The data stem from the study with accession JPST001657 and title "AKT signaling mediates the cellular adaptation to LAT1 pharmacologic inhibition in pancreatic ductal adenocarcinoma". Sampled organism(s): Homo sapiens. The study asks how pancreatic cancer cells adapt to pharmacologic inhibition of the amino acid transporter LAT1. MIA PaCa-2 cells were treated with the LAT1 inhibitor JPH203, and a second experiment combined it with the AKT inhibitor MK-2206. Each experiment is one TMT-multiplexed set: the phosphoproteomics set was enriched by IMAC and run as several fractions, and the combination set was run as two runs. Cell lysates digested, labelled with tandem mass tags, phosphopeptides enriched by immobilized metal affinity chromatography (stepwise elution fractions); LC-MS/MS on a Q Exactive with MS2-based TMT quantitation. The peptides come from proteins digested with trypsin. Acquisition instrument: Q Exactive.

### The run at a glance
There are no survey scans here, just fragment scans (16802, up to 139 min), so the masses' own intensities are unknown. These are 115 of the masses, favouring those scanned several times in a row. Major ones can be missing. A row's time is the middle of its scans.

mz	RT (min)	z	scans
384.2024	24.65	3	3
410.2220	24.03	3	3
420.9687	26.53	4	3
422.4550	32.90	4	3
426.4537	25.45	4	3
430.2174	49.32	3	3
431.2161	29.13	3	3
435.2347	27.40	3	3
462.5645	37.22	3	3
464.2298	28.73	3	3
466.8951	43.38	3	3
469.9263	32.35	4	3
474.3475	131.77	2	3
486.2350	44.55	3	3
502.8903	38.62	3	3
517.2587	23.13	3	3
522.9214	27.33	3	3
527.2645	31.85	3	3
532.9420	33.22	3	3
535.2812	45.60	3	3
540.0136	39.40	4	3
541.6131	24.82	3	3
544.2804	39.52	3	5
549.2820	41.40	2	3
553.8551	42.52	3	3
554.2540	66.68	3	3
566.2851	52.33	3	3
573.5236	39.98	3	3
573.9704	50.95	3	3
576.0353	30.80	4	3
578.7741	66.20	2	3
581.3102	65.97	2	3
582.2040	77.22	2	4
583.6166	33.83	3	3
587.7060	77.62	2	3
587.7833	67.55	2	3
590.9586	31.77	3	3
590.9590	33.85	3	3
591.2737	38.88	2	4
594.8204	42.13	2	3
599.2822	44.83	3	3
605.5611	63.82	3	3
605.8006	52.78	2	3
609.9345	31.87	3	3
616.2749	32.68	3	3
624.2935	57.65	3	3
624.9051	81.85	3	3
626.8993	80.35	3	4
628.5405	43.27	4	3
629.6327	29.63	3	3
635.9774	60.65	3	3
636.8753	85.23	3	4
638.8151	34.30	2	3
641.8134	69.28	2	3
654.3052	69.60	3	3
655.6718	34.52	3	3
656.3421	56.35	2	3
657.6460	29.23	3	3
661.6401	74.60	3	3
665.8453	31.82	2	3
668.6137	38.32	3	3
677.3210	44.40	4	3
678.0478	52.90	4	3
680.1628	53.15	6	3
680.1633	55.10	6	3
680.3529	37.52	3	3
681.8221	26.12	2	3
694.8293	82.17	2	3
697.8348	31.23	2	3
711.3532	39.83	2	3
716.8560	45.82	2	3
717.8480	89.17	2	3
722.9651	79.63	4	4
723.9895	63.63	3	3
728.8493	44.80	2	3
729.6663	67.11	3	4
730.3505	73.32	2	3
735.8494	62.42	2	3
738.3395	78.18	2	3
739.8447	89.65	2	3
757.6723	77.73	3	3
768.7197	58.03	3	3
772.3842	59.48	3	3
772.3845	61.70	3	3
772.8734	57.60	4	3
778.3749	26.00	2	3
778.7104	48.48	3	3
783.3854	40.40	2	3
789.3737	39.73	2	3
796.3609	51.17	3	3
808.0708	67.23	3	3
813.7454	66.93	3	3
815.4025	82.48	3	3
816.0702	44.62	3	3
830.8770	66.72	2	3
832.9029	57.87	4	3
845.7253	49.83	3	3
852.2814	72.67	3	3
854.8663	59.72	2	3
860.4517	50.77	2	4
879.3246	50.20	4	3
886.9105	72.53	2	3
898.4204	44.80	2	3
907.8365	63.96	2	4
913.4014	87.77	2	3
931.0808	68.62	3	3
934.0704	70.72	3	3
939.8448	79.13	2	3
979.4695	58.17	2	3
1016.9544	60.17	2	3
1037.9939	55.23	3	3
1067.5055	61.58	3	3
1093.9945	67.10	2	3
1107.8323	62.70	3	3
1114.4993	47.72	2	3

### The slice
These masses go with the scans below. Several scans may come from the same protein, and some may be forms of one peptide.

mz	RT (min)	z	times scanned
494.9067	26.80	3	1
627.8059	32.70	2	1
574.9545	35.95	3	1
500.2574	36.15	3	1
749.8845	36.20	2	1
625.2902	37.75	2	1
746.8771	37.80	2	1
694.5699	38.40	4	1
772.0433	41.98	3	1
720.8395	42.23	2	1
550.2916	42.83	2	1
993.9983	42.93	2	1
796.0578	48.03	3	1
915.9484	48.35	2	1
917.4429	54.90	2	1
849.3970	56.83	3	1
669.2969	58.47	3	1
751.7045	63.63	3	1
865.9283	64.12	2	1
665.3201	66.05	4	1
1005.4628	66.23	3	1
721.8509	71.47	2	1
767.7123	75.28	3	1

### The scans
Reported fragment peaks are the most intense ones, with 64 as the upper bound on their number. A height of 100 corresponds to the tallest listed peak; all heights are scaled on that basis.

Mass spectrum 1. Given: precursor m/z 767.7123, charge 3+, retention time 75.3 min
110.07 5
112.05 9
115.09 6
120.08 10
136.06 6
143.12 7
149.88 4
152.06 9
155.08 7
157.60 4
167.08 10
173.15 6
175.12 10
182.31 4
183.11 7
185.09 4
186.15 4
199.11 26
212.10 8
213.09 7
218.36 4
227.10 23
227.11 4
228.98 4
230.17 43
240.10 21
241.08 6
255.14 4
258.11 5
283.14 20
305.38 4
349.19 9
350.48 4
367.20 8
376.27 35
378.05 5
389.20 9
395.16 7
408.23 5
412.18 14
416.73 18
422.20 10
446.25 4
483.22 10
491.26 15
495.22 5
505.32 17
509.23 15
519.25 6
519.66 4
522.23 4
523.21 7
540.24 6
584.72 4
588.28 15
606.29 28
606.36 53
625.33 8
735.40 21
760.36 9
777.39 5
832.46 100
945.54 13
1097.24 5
Interpretation: unassigned

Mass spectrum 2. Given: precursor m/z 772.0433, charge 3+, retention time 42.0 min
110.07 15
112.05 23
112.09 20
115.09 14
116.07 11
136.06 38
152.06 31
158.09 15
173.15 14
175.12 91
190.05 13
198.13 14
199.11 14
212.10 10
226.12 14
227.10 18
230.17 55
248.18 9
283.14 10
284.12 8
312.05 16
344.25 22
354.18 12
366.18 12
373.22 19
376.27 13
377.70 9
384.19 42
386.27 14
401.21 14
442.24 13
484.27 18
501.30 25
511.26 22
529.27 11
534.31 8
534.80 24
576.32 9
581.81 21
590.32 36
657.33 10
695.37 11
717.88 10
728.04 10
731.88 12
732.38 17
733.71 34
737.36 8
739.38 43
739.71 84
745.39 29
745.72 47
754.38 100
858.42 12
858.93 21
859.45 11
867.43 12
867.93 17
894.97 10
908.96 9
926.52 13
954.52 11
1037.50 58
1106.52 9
Interpretation: [TMT6plex]-RDGPGLERS[Phospho]PGEPGGAAPER
Probability correct: 90%
Could also be: none found
From: NAD-dependent protein deacetylase sirtuin-1 (SIRT1, Q96EB6)
Marked peaks:
y8: 754.38
y1: 175.12
precursor-H3PO4^3+ 13C: 739.71
y11: 1037.50
cleaved tag: 230.17
precursor-H3PO4^3+: 739.38
y3-NH3: 384.19
b9-H3PO4^2+: 590.32
b2: 501.30
y18-H3PO4^2+ 13C: 858.93
imm. R-NH3: 112.09
b2-NH3: 484.27
b12-H3PO4^2+ 13C: 732.38
y1-NH3: 158.09
b1: 386.27
y3: 401.21
a7: 926.52
y18-H3PO4^2+: 858.42
int(PGGAA): 354.18
b12-H3PO4^2+: 731.88
b7: 954.52
b5-NH3: 695.37
y7: 657.33
int(GPG): 212.10
int(PGGA): 283.14
y8^2+: 377.70
y12-H3PO4: 1106.52
int(PGE): 284.12

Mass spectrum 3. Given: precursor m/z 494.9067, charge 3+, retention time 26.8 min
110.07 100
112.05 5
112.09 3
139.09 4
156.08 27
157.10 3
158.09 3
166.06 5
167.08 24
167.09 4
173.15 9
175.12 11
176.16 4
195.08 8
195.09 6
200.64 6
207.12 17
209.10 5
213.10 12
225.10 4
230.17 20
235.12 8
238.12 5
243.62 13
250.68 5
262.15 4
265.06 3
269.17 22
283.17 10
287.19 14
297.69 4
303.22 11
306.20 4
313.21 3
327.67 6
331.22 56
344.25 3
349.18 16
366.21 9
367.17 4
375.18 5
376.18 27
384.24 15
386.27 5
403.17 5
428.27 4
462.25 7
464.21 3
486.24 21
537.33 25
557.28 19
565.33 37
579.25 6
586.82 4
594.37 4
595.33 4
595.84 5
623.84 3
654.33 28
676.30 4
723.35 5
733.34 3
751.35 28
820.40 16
Interpretation: [TMT6plex]-TPHPS[Phospho]PAHSSR
Probability correct: 99%
Could also be: none found
From: Rho family-interacting cell polarization regulator 1 (RIPOR1, Q6ZS17)
Marked peaks:
imm. H: 110.07
b1: 331.22
b3: 565.33
y6: 654.33
a3: 537.33
y4: 486.24
cleaved tag: 230.17
y5: 557.28
int(PH-CO): 207.12
y8-H3PO4: 820.40
y3: 349.18
y4^2+: 243.62
a1: 303.22
y1: 175.12
b3^2+: 283.17
b5-H3PO4^2+: 366.21
int(PH): 235.12
precursor-H3PO4^3+: 462.25
y6^2+: 327.67
y7-H3PO4: 723.35
int(AH): 209.10
int(HS): 225.10
y2: 262.15
b2: 428.27
int(PS[Phospho]): 265.06
y1-NH3: 158.09
imm. R-NH3: 112.09

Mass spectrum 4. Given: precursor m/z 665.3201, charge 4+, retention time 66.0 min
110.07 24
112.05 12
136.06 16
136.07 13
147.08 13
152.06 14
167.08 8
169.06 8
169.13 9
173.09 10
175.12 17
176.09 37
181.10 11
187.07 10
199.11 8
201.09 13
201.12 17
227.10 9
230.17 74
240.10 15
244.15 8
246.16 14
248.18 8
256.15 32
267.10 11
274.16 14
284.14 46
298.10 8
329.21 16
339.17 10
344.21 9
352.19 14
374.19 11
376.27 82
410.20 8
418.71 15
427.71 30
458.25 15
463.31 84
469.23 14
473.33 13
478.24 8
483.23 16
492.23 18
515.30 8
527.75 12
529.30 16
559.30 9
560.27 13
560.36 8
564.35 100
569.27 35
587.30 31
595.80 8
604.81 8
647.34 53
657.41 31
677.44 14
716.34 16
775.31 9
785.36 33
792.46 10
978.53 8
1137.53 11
Interpretation: [TMT6plex]-NNEES[Phospho]PTATVAEQGEDITSK[TMT6plex]
Probability correct: 98%
Could also be: none found
From: Peptidyl-prolyl cis-trans isomerase FKBP5 (FKBP5, Q13451)
Marked peaks:
y3: 564.35
y2: 463.31
y1: 376.27
cleaved tag: 230.17
b5-H3PO4: 785.36
b3: 587.30
b4: 716.34
b2: 458.25
y4: 677.44
y5: 792.46
a3: 559.30
b1: 344.21
y7: 978.53

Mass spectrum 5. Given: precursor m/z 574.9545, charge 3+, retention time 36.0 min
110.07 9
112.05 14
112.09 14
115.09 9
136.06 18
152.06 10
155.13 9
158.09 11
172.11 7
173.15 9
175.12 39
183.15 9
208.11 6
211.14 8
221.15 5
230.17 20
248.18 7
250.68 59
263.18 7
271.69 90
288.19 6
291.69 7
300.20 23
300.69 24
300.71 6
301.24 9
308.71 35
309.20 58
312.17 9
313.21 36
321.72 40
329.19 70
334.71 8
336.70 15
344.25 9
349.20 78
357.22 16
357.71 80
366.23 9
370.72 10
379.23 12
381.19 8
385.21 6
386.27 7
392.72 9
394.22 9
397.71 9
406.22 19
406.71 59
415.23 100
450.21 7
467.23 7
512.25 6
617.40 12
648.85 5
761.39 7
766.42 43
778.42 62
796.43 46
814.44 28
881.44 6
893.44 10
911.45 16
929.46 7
Interpretation: not identified

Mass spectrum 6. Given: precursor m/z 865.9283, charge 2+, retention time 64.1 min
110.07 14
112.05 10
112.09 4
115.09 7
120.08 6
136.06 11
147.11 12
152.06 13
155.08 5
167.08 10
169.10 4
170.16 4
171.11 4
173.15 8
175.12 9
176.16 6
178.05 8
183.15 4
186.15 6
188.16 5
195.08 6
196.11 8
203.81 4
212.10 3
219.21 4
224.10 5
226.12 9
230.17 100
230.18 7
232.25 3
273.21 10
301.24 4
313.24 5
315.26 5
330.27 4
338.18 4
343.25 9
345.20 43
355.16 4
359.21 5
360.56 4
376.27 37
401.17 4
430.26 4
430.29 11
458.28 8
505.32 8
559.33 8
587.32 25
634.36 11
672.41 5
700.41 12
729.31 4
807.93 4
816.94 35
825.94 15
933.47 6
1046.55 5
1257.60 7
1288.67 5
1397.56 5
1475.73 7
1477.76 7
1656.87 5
Interpretation: [TMT6plex]-DIEIS[Phospho]TEEEK[TMT6plex]
Probability correct: 55%
Could also be: [TMT6plex]-DIEIST[Phospho]EEEK[TMT6plex] [40%]
Too few site-determining ions to place the modification firmly.
From: La-related protein 7 (LARP7, Q4G0J3)
Marked peaks for the first candidate:
cleaved tag: 230.17
b1: 345.20
y1: 376.27
precursor-H3PO4^2+: 816.94
b3: 587.32
b4: 700.41
a2: 430.29
y3: 634.36
a3: 559.33
b2: 458.28
y2: 505.32
b9-H3PO4: 1257.60
y6-H3PO4: 933.47
y9-H3PO4: 1288.67
y7-H3PO4: 1046.55
a4: 672.41

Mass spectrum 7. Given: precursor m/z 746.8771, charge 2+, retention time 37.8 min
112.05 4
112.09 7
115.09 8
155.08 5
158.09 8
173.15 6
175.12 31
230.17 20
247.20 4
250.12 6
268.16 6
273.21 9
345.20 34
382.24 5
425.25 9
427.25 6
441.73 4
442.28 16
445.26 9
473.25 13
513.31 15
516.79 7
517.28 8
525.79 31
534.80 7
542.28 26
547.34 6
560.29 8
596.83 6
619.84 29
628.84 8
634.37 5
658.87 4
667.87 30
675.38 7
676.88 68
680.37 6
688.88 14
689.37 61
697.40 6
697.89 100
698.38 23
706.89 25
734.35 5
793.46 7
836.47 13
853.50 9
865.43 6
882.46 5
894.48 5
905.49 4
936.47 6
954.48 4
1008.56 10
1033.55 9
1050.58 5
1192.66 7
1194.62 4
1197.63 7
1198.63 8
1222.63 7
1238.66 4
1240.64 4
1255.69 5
Interpretation: [TMT6plex]-DQS[Phospho]PSRAPGLR
Probability correct: 99%
Could also be: none found
From: Heme oxygenase 1 (HMOX1, P09601)
Marked peaks:
precursor-H3PO4^2+: 697.89
b1: 345.20
y1: 175.12
y10-H3PO4^2+: 525.79
b3-H3PO4: 542.28
cleaved tag: 230.17
y4: 442.28
y5: 513.31
y8-NH3: 836.47
b2: 473.25
y8: 853.50
a2: 445.26
y4-NH3: 425.25
y1-NH3: 158.09
imm. R-NH3: 112.09
y8^2+: 427.25
int(PGL): 268.16
y10-H3PO4: 1050.58
b6-H3PO4: 882.46
b6-H3PO4^2+: 441.73

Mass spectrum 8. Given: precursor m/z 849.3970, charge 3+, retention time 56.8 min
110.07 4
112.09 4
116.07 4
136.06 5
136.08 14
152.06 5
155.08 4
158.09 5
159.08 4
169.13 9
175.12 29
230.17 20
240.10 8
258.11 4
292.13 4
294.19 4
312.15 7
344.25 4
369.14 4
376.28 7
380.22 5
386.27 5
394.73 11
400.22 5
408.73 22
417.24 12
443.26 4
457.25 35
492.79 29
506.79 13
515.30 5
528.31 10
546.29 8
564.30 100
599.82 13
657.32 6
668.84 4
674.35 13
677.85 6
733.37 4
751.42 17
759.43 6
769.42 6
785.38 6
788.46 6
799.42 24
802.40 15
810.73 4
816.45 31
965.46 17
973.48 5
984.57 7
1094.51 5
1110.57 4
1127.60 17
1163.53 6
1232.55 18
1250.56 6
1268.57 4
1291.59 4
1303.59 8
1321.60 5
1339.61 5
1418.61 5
Interpretation: [TMT6plex]-RQTSGGPVDASS[Phospho]EYQQELER
Probability correct: 90%
Could also be: [TMT6plex]-RQTSGGPVDAS[Phospho]SEYQQELER [10%]
Too few site-determining ions to place the modification firmly.
From: ATP synthase peripheral stalk subunit F6, mitochondrial (ATP5PF, P18859)
Marked peaks for the first candidate:
b9^2+: 564.30
b7^2+: 457.25
b6: 816.45
y1: 175.12
b6-NH3: 799.42
b6^2+: 408.73
cleaved tag: 230.17
y7: 965.46
b9: 1127.60
y6: 802.40
imm. Y: 136.08
b8^2+: 506.79
y5: 674.35
b10^2+: 599.82
y3: 417.24
int(QE-H2O): 240.10
y4: 546.29
int(PVD): 312.15
y9-H3PO4: 1163.53
a6: 788.46
b5: 759.43
y6-NH3: 785.38
y10-H3PO4: 1250.56
b12-H3PO4^2+: 677.85
y5-NH3: 657.32
y11-H3PO4: 1321.60
y1-NH3: 158.09
y8: 1094.51
b5^2+: 380.22
y3-NH3: 400.22
b1: 386.27
b9-NH3: 1110.57
imm. R-NH3: 112.09
int(QE): 258.11
int(GP): 155.08
int(YQ): 292.13
int(AS): 159.08

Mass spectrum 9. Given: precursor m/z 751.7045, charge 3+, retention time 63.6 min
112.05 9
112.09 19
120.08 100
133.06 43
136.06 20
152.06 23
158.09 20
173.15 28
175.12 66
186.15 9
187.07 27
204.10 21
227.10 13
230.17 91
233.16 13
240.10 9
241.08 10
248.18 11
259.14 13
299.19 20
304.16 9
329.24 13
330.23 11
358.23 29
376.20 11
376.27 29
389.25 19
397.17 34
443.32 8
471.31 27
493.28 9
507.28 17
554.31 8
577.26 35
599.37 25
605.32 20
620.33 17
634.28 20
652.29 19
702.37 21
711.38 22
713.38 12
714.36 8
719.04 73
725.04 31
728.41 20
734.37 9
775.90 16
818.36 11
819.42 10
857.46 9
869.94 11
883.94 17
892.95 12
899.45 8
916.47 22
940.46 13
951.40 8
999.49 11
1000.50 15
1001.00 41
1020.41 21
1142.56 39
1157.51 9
Interpretation: [TMT6plex]-QLQEERPELS[Phospho]ESELTR
Probability correct: 99%
Could also be: none found
From: Nucleolar transcription factor 1 (UBTF, P17480)
Marked peaks:
cleaved tag: 230.17
precursor-H3PO4^3+: 719.04
y1: 175.12
y10-H3PO4: 1142.56
b1: 358.23
b2: 471.31
b3: 599.37
b4-NH3: 711.38
y8-H3PO4: 916.47
b4: 728.41
y1-NH3: 158.09
y5: 605.32
y3: 389.25
imm. R-NH3: 112.09
b13-H3PO4^2+: 883.94
b8^2+: 620.33
b6^2+: 507.28
b11-H3PO4^2+: 775.90
y2-NH3: 259.14
a1: 330.23
b12-H3PO4^2+: 819.42
y6: 734.37
b5: 857.46
y15-H3PO4^2+: 899.45
a2: 443.32
y12-H3PO4^2+: 714.36

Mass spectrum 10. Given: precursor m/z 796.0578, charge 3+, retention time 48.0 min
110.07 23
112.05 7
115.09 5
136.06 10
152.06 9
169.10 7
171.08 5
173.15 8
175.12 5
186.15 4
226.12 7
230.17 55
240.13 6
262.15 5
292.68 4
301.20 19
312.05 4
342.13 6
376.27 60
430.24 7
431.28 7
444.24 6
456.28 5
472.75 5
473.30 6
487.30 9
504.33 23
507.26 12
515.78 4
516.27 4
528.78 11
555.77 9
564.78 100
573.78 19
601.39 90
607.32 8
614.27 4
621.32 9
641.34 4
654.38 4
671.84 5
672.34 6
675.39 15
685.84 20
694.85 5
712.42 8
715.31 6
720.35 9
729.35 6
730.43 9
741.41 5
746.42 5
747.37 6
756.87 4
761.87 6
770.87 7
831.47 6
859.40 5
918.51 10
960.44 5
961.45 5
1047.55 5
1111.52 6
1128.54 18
Interpretation: [TMT6plex]-SRPTSEGS[Phospho]DIESTEPQK[TMT6plex]
Probability correct: 98%
Could also be: none found
From: La-related protein 7 (LARP7, Q4G0J3)
Marked peaks:
b9-H3PO4^2+: 564.78
y3: 601.39
y1: 376.27
cleaved tag: 230.17
y2: 504.33
b11-H3PO4^2+: 685.84
y3^2+: 301.20
b9-H3PO4: 1128.54
b8-H3PO4^2+: 507.26
y6: 918.51
b10-H3PO4^2+: 621.32
y4: 730.43
y2-NH3: 487.30
y4-H2O: 712.42
int(PQ): 226.12
b6^2+: 444.24
b12-H3PO4^2+: 729.35
b2: 473.30
y5: 831.47
b2-NH3: 456.28
b5-NH3: 741.41
b7^2+: 472.75
y7: 1047.55
y3-NH3^2+: 292.68
b4-NH3: 654.38

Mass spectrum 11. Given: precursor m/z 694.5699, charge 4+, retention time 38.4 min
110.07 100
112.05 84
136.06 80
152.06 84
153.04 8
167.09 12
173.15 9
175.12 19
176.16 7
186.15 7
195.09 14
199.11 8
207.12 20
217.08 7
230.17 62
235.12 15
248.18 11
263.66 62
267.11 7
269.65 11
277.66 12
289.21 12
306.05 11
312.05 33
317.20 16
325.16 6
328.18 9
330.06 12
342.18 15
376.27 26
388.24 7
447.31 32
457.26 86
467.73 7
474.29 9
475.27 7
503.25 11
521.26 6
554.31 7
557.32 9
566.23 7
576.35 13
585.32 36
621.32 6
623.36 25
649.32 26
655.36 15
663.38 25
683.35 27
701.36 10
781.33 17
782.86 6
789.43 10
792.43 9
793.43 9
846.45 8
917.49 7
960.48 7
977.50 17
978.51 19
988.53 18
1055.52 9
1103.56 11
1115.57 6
Interpretation: [TMT6plex]-SAS[Phospho]PEVSEGHENQHGQESEAK[TMT6plex]
Probability correct: 99%
Could also be: none found
From: Ribonuclease H1 (RNASEH1, O60930)
Marked peaks:
imm. H: 110.07
b3-H3PO4: 457.26
cleaved tag: 230.17
y2: 447.31
b5-H3PO4: 683.35
y1: 376.27
y4: 663.38
y7 13C: 978.51
y7: 977.50
b5: 781.33
b1: 317.20
y3: 576.35
a1: 289.21
b9-H3PO4: 1055.52
y5 13C: 793.43
y5: 792.43
y7-NH3: 960.48
b2: 388.24
b4-H3PO4: 554.31

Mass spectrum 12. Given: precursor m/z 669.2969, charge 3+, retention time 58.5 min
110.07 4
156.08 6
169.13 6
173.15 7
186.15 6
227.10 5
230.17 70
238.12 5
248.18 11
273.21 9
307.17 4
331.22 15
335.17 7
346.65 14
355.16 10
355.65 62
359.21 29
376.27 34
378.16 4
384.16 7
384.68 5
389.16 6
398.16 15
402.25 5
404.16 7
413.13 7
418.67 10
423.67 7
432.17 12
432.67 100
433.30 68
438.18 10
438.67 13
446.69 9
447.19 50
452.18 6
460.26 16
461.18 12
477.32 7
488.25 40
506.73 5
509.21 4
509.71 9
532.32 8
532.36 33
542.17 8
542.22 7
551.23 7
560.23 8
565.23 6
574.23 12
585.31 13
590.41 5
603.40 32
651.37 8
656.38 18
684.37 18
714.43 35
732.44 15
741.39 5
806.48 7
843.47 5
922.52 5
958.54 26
Interpretation: not identified

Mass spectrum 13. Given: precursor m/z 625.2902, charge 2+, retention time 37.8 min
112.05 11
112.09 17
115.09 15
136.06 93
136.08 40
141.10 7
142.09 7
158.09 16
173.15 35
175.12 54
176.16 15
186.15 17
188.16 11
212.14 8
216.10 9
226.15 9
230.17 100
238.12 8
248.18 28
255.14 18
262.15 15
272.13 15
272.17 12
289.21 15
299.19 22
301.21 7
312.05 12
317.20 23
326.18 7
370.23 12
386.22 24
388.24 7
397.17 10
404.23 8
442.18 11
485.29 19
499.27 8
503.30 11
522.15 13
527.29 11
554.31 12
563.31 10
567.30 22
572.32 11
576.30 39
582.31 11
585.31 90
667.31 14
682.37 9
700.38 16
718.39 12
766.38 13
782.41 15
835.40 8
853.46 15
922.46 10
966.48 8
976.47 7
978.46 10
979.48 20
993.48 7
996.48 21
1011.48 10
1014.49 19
Interpretation: [TMT6plex]-SS[Phospho]VSQYNR
Probability correct: 50%
Could also be: [TMT6plex]-SSVS[Phospho]QYNR [30%]; [TMT6plex]-S[Phospho]SVSQYNR [15%]
Too few site-determining ions to place the modification firmly.
From: Dedicator of cytokinesis protein 11 (DOCK11, Q5JSL3)
Marked peaks for the first candidate:
cleaved tag: 230.17
y1: 175.12
imm. Y: 136.08
precursor-H3PO4^2+: 576.30
b2-H3PO4: 386.22
b1: 317.20
b3-H3PO4: 485.29
imm. R-NH3: 112.09
b5-H3PO4: 700.38
y1-NH3: 158.09
y2-NH3: 272.13
a1: 289.21
y5: 667.31
y6: 766.38
b4-H3PO4: 572.32
y7-H3PO4: 835.40

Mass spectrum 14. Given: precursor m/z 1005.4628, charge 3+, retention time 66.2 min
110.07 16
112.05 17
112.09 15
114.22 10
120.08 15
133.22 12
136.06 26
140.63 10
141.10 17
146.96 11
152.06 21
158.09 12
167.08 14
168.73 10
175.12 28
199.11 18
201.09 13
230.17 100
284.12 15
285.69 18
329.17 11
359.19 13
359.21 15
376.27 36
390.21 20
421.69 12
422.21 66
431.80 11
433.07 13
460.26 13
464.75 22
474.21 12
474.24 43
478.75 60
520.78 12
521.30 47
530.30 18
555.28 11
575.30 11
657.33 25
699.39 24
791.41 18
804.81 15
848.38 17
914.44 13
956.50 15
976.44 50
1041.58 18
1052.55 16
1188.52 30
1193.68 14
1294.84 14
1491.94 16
Interpretation: [TMT6plex]-EDSRGS[Phospho]LIPEGATGFPDQGNTGENTR
Probability correct: 85%
Could also be: none found
From: Dedicator of cytokinesis protein 11 (DOCK11, Q5JSL3)
Marked peaks:
cleaved tag: 230.17
b6-H3PO4^2+: 422.21
b7-H3PO4^2+: 478.75
y9: 976.44
b2: 474.24
y11: 1188.52
y1: 175.12
y3: 390.21
b14-H3PO4^2+: 791.41
y8: 848.38
imm. R-NH3: 112.09
int(PEG): 284.12
imm. F: 120.08
b7-H3PO4: 956.50
b1: 359.21
b4^2+: 359.19
y1-NH3: 158.09

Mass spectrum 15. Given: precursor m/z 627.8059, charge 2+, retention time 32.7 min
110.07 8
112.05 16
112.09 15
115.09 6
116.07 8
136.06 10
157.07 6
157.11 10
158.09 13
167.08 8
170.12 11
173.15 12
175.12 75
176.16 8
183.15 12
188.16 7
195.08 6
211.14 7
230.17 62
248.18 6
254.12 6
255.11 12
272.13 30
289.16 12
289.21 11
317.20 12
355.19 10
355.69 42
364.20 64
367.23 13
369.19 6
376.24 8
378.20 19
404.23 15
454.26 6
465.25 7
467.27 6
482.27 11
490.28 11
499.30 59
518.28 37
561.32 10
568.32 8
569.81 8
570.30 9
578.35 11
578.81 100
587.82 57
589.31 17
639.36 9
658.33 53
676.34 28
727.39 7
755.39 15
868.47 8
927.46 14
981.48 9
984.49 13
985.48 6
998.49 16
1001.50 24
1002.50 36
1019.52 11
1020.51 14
Interpretation: [TMT6plex]-SSNAS[Phospho]PINR
Probability correct: 99%
Could also be: none found
From: SAFB-like transcription modulator (SLTM, Q9NWH9)
Marked peaks:
precursor-H3PO4^2+: 578.81
y1: 175.12
cleaved tag: 230.17
y4: 499.30
b5-H3PO4: 658.33
b3: 518.28
y2-NH3: 272.13
b4: 589.31
imm. R-NH3: 112.09
b2: 404.23
b6-H3PO4: 755.39
y1-NH3: 158.09
y2: 289.16
b1: 317.20
int(PI-CO): 183.15
a1: 289.21
y4-NH3: 482.27
a3: 490.28
a4: 561.32
y1-H2O: 157.11
y6-H3PO4: 639.36
a2: 376.24
b7-H3PO4: 868.47
y5-H3PO4: 568.32
int(PI): 211.14

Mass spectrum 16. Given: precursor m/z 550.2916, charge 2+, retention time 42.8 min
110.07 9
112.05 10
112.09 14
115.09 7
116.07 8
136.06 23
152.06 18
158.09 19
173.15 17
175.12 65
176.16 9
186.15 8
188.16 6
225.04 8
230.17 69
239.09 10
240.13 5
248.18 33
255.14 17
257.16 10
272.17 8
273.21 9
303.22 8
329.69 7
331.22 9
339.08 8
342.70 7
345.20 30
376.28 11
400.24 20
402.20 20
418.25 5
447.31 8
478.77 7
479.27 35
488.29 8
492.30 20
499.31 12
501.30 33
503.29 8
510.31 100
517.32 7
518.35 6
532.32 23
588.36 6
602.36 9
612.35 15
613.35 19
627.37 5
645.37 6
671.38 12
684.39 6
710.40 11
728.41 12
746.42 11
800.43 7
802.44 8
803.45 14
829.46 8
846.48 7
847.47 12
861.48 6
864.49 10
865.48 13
Interpretation: [TMT6plex]-TSVAGT[Phospho]VR
Probability correct: 60%
Could also be: [TMT6plex]-TS[Phospho]VAGTVR [40%]
Too few site-determining ions to place the modification firmly.
From: NAD-dependent protein deacetylase sirtuin-1 (SIRT1, Q96EB6)
Marked peaks for the first candidate:
cleaved tag: 230.17
y1: 175.12
precursor-H3PO4^2+: 501.30
b2-H2O: 400.24
y1-NH3: 158.09
imm. R-NH3: 112.09
y7-H3PO4: 671.38
b6-H3PO4: 728.41
b3-H2O: 499.31
y2-NH3: 257.16
b1: 331.22
a1: 303.22
b3: 517.32
b5: 645.37
b4: 588.36
b2: 418.25
b5-H2O: 627.37

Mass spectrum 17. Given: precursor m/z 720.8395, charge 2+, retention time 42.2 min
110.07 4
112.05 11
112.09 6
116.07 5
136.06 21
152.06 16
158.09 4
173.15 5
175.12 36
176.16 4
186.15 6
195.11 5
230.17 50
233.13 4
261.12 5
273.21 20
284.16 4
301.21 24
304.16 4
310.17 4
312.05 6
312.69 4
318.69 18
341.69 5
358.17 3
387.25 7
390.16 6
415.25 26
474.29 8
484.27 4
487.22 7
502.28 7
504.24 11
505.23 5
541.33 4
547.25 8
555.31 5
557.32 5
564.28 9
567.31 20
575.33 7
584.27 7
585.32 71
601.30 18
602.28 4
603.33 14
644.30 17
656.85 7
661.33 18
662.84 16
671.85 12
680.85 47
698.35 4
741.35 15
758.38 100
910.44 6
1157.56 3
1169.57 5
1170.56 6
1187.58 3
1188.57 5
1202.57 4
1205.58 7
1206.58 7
Interpretation: [TMT6plex]-ANST[Phospho]PPPYER
Probability correct: 98%
Could also be: none found
From: RNA-binding protein 14 (RBM14, Q96PK6)
Marked peaks:
y6: 758.38
b4-H3PO4: 585.32
cleaved tag: 230.17
y1: 175.12
b2: 415.25
b1: 301.21
a1: 273.21
y5: 661.33
y5-NH3: 644.30
y6-NH3: 741.35
precursor-H3PO4^2+: 671.85
y4: 564.28
y4-NH3: 547.25
a3: 474.29
int(PPYE): 487.22
b3: 502.28
int(PPPYE): 584.27
a2: 387.25
imm. R-NH3: 112.09
int(PYE): 390.16
int(PY): 261.12
int(PP): 195.11
y1-NH3: 158.09
int(PY-CO): 233.13
b3-H2O: 484.27
y2: 304.16
int(PPY): 358.17

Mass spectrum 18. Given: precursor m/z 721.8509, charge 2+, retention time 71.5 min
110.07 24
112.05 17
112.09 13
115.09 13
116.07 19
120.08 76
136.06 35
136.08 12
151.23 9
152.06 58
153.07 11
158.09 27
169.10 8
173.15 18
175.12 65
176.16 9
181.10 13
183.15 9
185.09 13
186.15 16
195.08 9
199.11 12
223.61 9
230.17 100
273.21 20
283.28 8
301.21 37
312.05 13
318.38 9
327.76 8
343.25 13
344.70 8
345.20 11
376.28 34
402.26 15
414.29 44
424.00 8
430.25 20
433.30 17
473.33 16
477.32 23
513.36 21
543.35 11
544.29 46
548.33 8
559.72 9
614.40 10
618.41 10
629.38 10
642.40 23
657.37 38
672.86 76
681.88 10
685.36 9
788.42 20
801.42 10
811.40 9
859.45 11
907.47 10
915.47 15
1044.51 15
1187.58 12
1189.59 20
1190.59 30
Interpretation: [TMT6plex]-AENIMAS[Phospho]LER
Probability correct: 99%
Could also be: none found
From: Dedicator of cytokinesis protein 11 (DOCK11, Q5JSL3)
Marked peaks:
cleaved tag: 230.17
precursor-H3PO4^2+: 672.86
y1: 175.12
b3: 544.29
b4: 657.37
b1: 301.21
y1-NH3: 158.09
a1: 273.21
b2: 430.25
b5: 788.42
a2: 402.26
y8-H3PO4: 915.47
y9-H3PO4: 1044.51
imm. R-NH3: 112.09
b6: 859.45
a4: 629.38
y7-H3PO4: 801.42

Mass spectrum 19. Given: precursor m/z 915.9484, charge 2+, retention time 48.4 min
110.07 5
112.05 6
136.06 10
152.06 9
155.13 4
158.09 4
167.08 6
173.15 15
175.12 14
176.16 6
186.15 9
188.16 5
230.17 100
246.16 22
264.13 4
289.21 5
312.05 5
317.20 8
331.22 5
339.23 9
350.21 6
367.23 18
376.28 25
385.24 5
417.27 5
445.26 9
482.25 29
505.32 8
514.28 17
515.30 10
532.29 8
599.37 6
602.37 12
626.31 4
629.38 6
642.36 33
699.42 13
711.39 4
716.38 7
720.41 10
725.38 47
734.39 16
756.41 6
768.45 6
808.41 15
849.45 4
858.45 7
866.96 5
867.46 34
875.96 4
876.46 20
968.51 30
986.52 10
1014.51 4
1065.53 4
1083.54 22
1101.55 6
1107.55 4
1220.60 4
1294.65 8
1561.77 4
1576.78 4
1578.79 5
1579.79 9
Interpretation: [TMT6plex]-SQS[Phospho]IEQESQEK[TMT6plex]
Probability correct: 90%
Could also be: none found
From: Pre-mRNA-splicing factor 38B (PRPF38B, Q5VTL8)
Marked peaks:
cleaved tag: 230.17
y1: 376.28
b3-H3PO4: 514.28
y4: 720.41
b2: 445.26
b1: 317.20
y2: 505.32
b5-H3PO4: 756.41
a1: 289.21
a2: 417.27
precursor-H3PO4^2+: 866.96
y5: 849.45

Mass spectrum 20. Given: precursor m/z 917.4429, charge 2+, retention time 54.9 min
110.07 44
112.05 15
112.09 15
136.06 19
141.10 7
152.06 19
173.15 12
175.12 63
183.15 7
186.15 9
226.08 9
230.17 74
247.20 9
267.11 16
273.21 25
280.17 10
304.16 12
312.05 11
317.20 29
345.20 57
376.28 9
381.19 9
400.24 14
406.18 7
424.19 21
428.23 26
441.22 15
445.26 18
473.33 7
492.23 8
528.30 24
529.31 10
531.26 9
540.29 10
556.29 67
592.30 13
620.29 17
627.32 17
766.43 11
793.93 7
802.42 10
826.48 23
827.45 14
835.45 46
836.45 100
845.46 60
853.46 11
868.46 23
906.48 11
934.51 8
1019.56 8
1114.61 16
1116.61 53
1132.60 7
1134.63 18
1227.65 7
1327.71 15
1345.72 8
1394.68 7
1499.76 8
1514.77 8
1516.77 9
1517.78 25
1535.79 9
Interpretation: [TMT6plex]-DM[Oxidation]QPLS[Phospho]PISVHER
Probability correct: 98%
Could also be: none found
From: Retinoblastoma-like protein 1 (RBL1, P28749)
Marked peaks:
cleaved tag: 230.17
b3-CH4SO: 556.29
y1: 175.12
b1: 345.20
y10-H3PO4: 1116.61
imm. H: 110.07
a1: 317.20
b2-CH4SO: 428.23
precursor-H3PO4^2+: 868.46
y3-NH3: 424.19
b3: 620.29
y5: 627.32
imm. R-NH3: 112.09
y3: 441.22
a3: 592.30
y2: 304.16
b5-CH4SO: 766.43
y8-H3PO4: 906.48
y4: 540.29
b2: 492.23
y9-H3PO4: 1019.56

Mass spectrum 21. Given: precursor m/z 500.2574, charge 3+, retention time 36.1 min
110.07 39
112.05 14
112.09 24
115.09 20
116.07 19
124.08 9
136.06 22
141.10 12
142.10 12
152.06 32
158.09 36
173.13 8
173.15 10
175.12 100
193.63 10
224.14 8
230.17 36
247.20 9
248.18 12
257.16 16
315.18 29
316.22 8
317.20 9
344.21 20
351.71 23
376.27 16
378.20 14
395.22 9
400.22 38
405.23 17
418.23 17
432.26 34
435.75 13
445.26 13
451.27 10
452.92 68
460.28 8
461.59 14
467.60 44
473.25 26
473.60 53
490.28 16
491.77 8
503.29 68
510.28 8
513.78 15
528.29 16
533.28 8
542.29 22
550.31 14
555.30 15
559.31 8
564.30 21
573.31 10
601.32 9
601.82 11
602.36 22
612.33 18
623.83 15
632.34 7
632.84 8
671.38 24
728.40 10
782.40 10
Interpretation: [TMT6plex]-NERTS[Phospho]VAGTVR
Probability correct: 90%
Could also be: [TMT6plex]-NERT[Phospho]SVAGTVR [10%]
Too few site-determining ions to place the modification firmly.
From: NAD-dependent protein deacetylase sirtuin-1 (SIRT1, Q96EB6)
Marked peaks for the first candidate:
y1: 175.12
y5: 503.29
precursor-H3PO4^3+: 467.60
b5-H3PO4^2+: 400.22
cleaved tag: 230.17
y1-NH3: 158.09
y4: 432.26
b3^2+: 315.18
b2: 473.25
imm. R-NH3: 112.09
y7-H3PO4: 671.38
y6: 602.36
b9-H3PO4^2+: 564.30
b1: 344.21
b3-NH3: 612.33
y2-NH3: 257.16
b8-H3PO4^2+: 513.78
a2: 445.26
a1: 316.22

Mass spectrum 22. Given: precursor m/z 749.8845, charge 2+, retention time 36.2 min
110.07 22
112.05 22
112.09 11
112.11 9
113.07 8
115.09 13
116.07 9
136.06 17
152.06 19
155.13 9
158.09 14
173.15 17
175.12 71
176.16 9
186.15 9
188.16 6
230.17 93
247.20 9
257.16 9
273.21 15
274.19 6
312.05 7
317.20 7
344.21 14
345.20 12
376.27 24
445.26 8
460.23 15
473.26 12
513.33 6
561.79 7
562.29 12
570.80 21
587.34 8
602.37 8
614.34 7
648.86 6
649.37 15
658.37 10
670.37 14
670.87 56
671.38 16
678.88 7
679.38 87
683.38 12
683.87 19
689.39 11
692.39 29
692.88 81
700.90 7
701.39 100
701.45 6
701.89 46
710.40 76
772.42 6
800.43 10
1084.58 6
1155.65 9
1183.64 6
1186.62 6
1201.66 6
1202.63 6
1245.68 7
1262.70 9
Same neutral mass as scan 21, at another charge and at about the same time. A modification may sit on another residue here, which would move the fragments between the two sites. The peaks in common include scan 21's b1, b2, y1 and y6.
Interpretation: [TMT6plex]-NERT[Phospho]SVAGTVR
Probability correct: 50%
Could also be: [TMT6plex]-NERTS[Phospho]VAGTVR [40%]
Too few site-determining ions to place the modification firmly.
From: NAD-dependent protein deacetylase sirtuin-1 (SIRT1, Q96EB6)
Marked peaks for the first candidate:
cleaved tag: 230.17
y1: 175.12
y7-H2O: 671.38
b1: 344.21
y1-NH3: 158.09
y7^2+: 345.20
b2: 473.26
imm. R-NH3: 112.09
y7: 689.39
y2-NH3: 257.16
y6: 602.37
a2: 445.26
precursor-H3PO4^2+: 700.90
y2: 274.19
y8-H3PO4: 772.42

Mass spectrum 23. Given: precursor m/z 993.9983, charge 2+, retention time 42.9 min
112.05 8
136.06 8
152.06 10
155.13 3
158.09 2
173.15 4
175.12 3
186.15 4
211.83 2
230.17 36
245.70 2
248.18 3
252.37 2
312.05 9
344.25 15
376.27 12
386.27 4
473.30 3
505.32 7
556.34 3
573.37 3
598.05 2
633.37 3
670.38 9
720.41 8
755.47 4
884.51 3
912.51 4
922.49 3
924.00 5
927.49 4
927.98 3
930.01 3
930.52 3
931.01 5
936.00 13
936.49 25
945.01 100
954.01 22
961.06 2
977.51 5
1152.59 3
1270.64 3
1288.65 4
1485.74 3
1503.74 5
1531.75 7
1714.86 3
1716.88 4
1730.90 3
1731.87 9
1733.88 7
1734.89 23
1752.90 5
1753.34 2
Relative to scan 19, the neutral mass is about 156.10 Da heavier. Recurring here: that scan's y1, y2 and y4. Moved by the same mass: that scan's b1 to 473.30 (b2 here).
Interpretation: [TMT6plex]-RSQS[Phospho]IEQESQEK[TMT6plex]
Probability correct: 98%
Could also be: none found
From: Pre-mRNA-splicing factor 38B (PRPF38B, Q5VTL8)
Marked peaks:
precursor-H3PO4^2+: 945.01
cleaved tag: 230.17
y1: 376.27
b4-H3PO4: 670.38
y4: 720.41
y2: 505.32
y6: 977.51
y11-H3PO4: 1503.74
b6-H3PO4: 912.51
y9-H3PO4: 1288.65
b1: 386.27
y3: 633.37
b2: 473.30
a3: 573.37

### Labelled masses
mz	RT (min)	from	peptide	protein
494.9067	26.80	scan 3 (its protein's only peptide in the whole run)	[TMT6plex]-TPHPS[Phospho]PAHSSR	RIPOR1 (rests on one peptide)
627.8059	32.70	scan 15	[TMT6plex]-SSNAS[Phospho]PINR	SLTM
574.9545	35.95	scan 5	unlabelled	-
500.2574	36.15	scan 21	[TMT6plex]-NERTS[Phospho]VAGTVR (site uncertain)	SIRT1
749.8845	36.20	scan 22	[TMT6plex]-NERT[Phospho]SVAGTVR (site uncertain)	SIRT1
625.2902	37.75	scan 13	[TMT6plex]-SS[Phospho]VSQYNR (site uncertain)	DOCK11
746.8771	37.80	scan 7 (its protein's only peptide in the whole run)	[TMT6plex]-DQS[Phospho]PSRAPGLR	HMOX1 (rests on one peptide)
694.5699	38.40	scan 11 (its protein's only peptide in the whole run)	[TMT6plex]-SAS[Phospho]PEVSEGHENQHGQESEAK[TMT6plex]	RNASEH1 (rests on one peptide)
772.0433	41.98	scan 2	[TMT6plex]-RDGPGLERS[Phospho]PGEPGGAAPER	SIRT1
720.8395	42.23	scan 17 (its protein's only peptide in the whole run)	[TMT6plex]-ANST[Phospho]PPPYER	RBM14 (rests on one peptide)
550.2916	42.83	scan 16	[TMT6plex]-TSVAGT[Phospho]VR (site uncertain)	SIRT1
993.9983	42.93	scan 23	[TMT6plex]-RSQS[Phospho]IEQESQEK[TMT6plex]	PRPF38B
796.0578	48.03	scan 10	[TMT6plex]-SRPTSEGS[Phospho]DIESTEPQK[TMT6plex]	LARP7
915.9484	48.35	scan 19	[TMT6plex]-SQS[Phospho]IEQESQEK[TMT6plex]	PRPF38B
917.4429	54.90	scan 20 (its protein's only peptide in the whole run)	[TMT6plex]-DM[Oxidation]QPLS[Phospho]PISVHER	RBL1 (rests on one peptide)
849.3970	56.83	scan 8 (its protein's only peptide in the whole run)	[TMT6plex]-RQTSGGPVDASS[Phospho]EYQQELER (site uncertain)	ATP5PF (rests on one peptide)
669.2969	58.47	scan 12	unlabelled	-
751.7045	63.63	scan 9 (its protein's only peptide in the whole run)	[TMT6plex]-QLQEERPELS[Phospho]ESELTR	UBTF (rests on one peptide)
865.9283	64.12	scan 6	[TMT6plex]-DIEIS[Phospho]TEEEK[TMT6plex] (site uncertain)	LARP7
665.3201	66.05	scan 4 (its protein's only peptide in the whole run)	[TMT6plex]-NNEES[Phospho]PTATVAEQGEDITSK[TMT6plex]	FKBP5 (rests on one peptide)
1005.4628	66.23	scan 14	[TMT6plex]-EDSRGS[Phospho]LIPEGATGFPDQGNTGENTR	DOCK11
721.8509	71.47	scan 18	[TMT6plex]-AENIMAS[Phospho]LER	DOCK11
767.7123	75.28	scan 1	unlabelled	-

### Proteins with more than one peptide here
- Scans 2, 16, 21 and 22: 3 peptides of NAD-dependent protein deacetylase sirtuin-1 (SIRT1, Q96EB6). These scans cover residues 39-58 and 611-621 of its 747 residues.
- Scans 6 and 10: 2 peptides of La-related protein 7 (LARP7, Q4G0J3). These scans cover residues 254-270 and 333-342 of its 582 residues.
- Scans 13, 14 and 18: 3 peptides of Dedicator of cytokinesis protein 11 (DOCK11, Q5JSL3). These scans cover residues 300-309, 1235-1260 and 1266-1273 of its 2073 residues.
- Scans 19 and 23: 2 peptides of Pre-mRNA-splicing factor 38B (PRPF38B, Q5VTL8). These scans cover residues 526-537 of its 546 residues.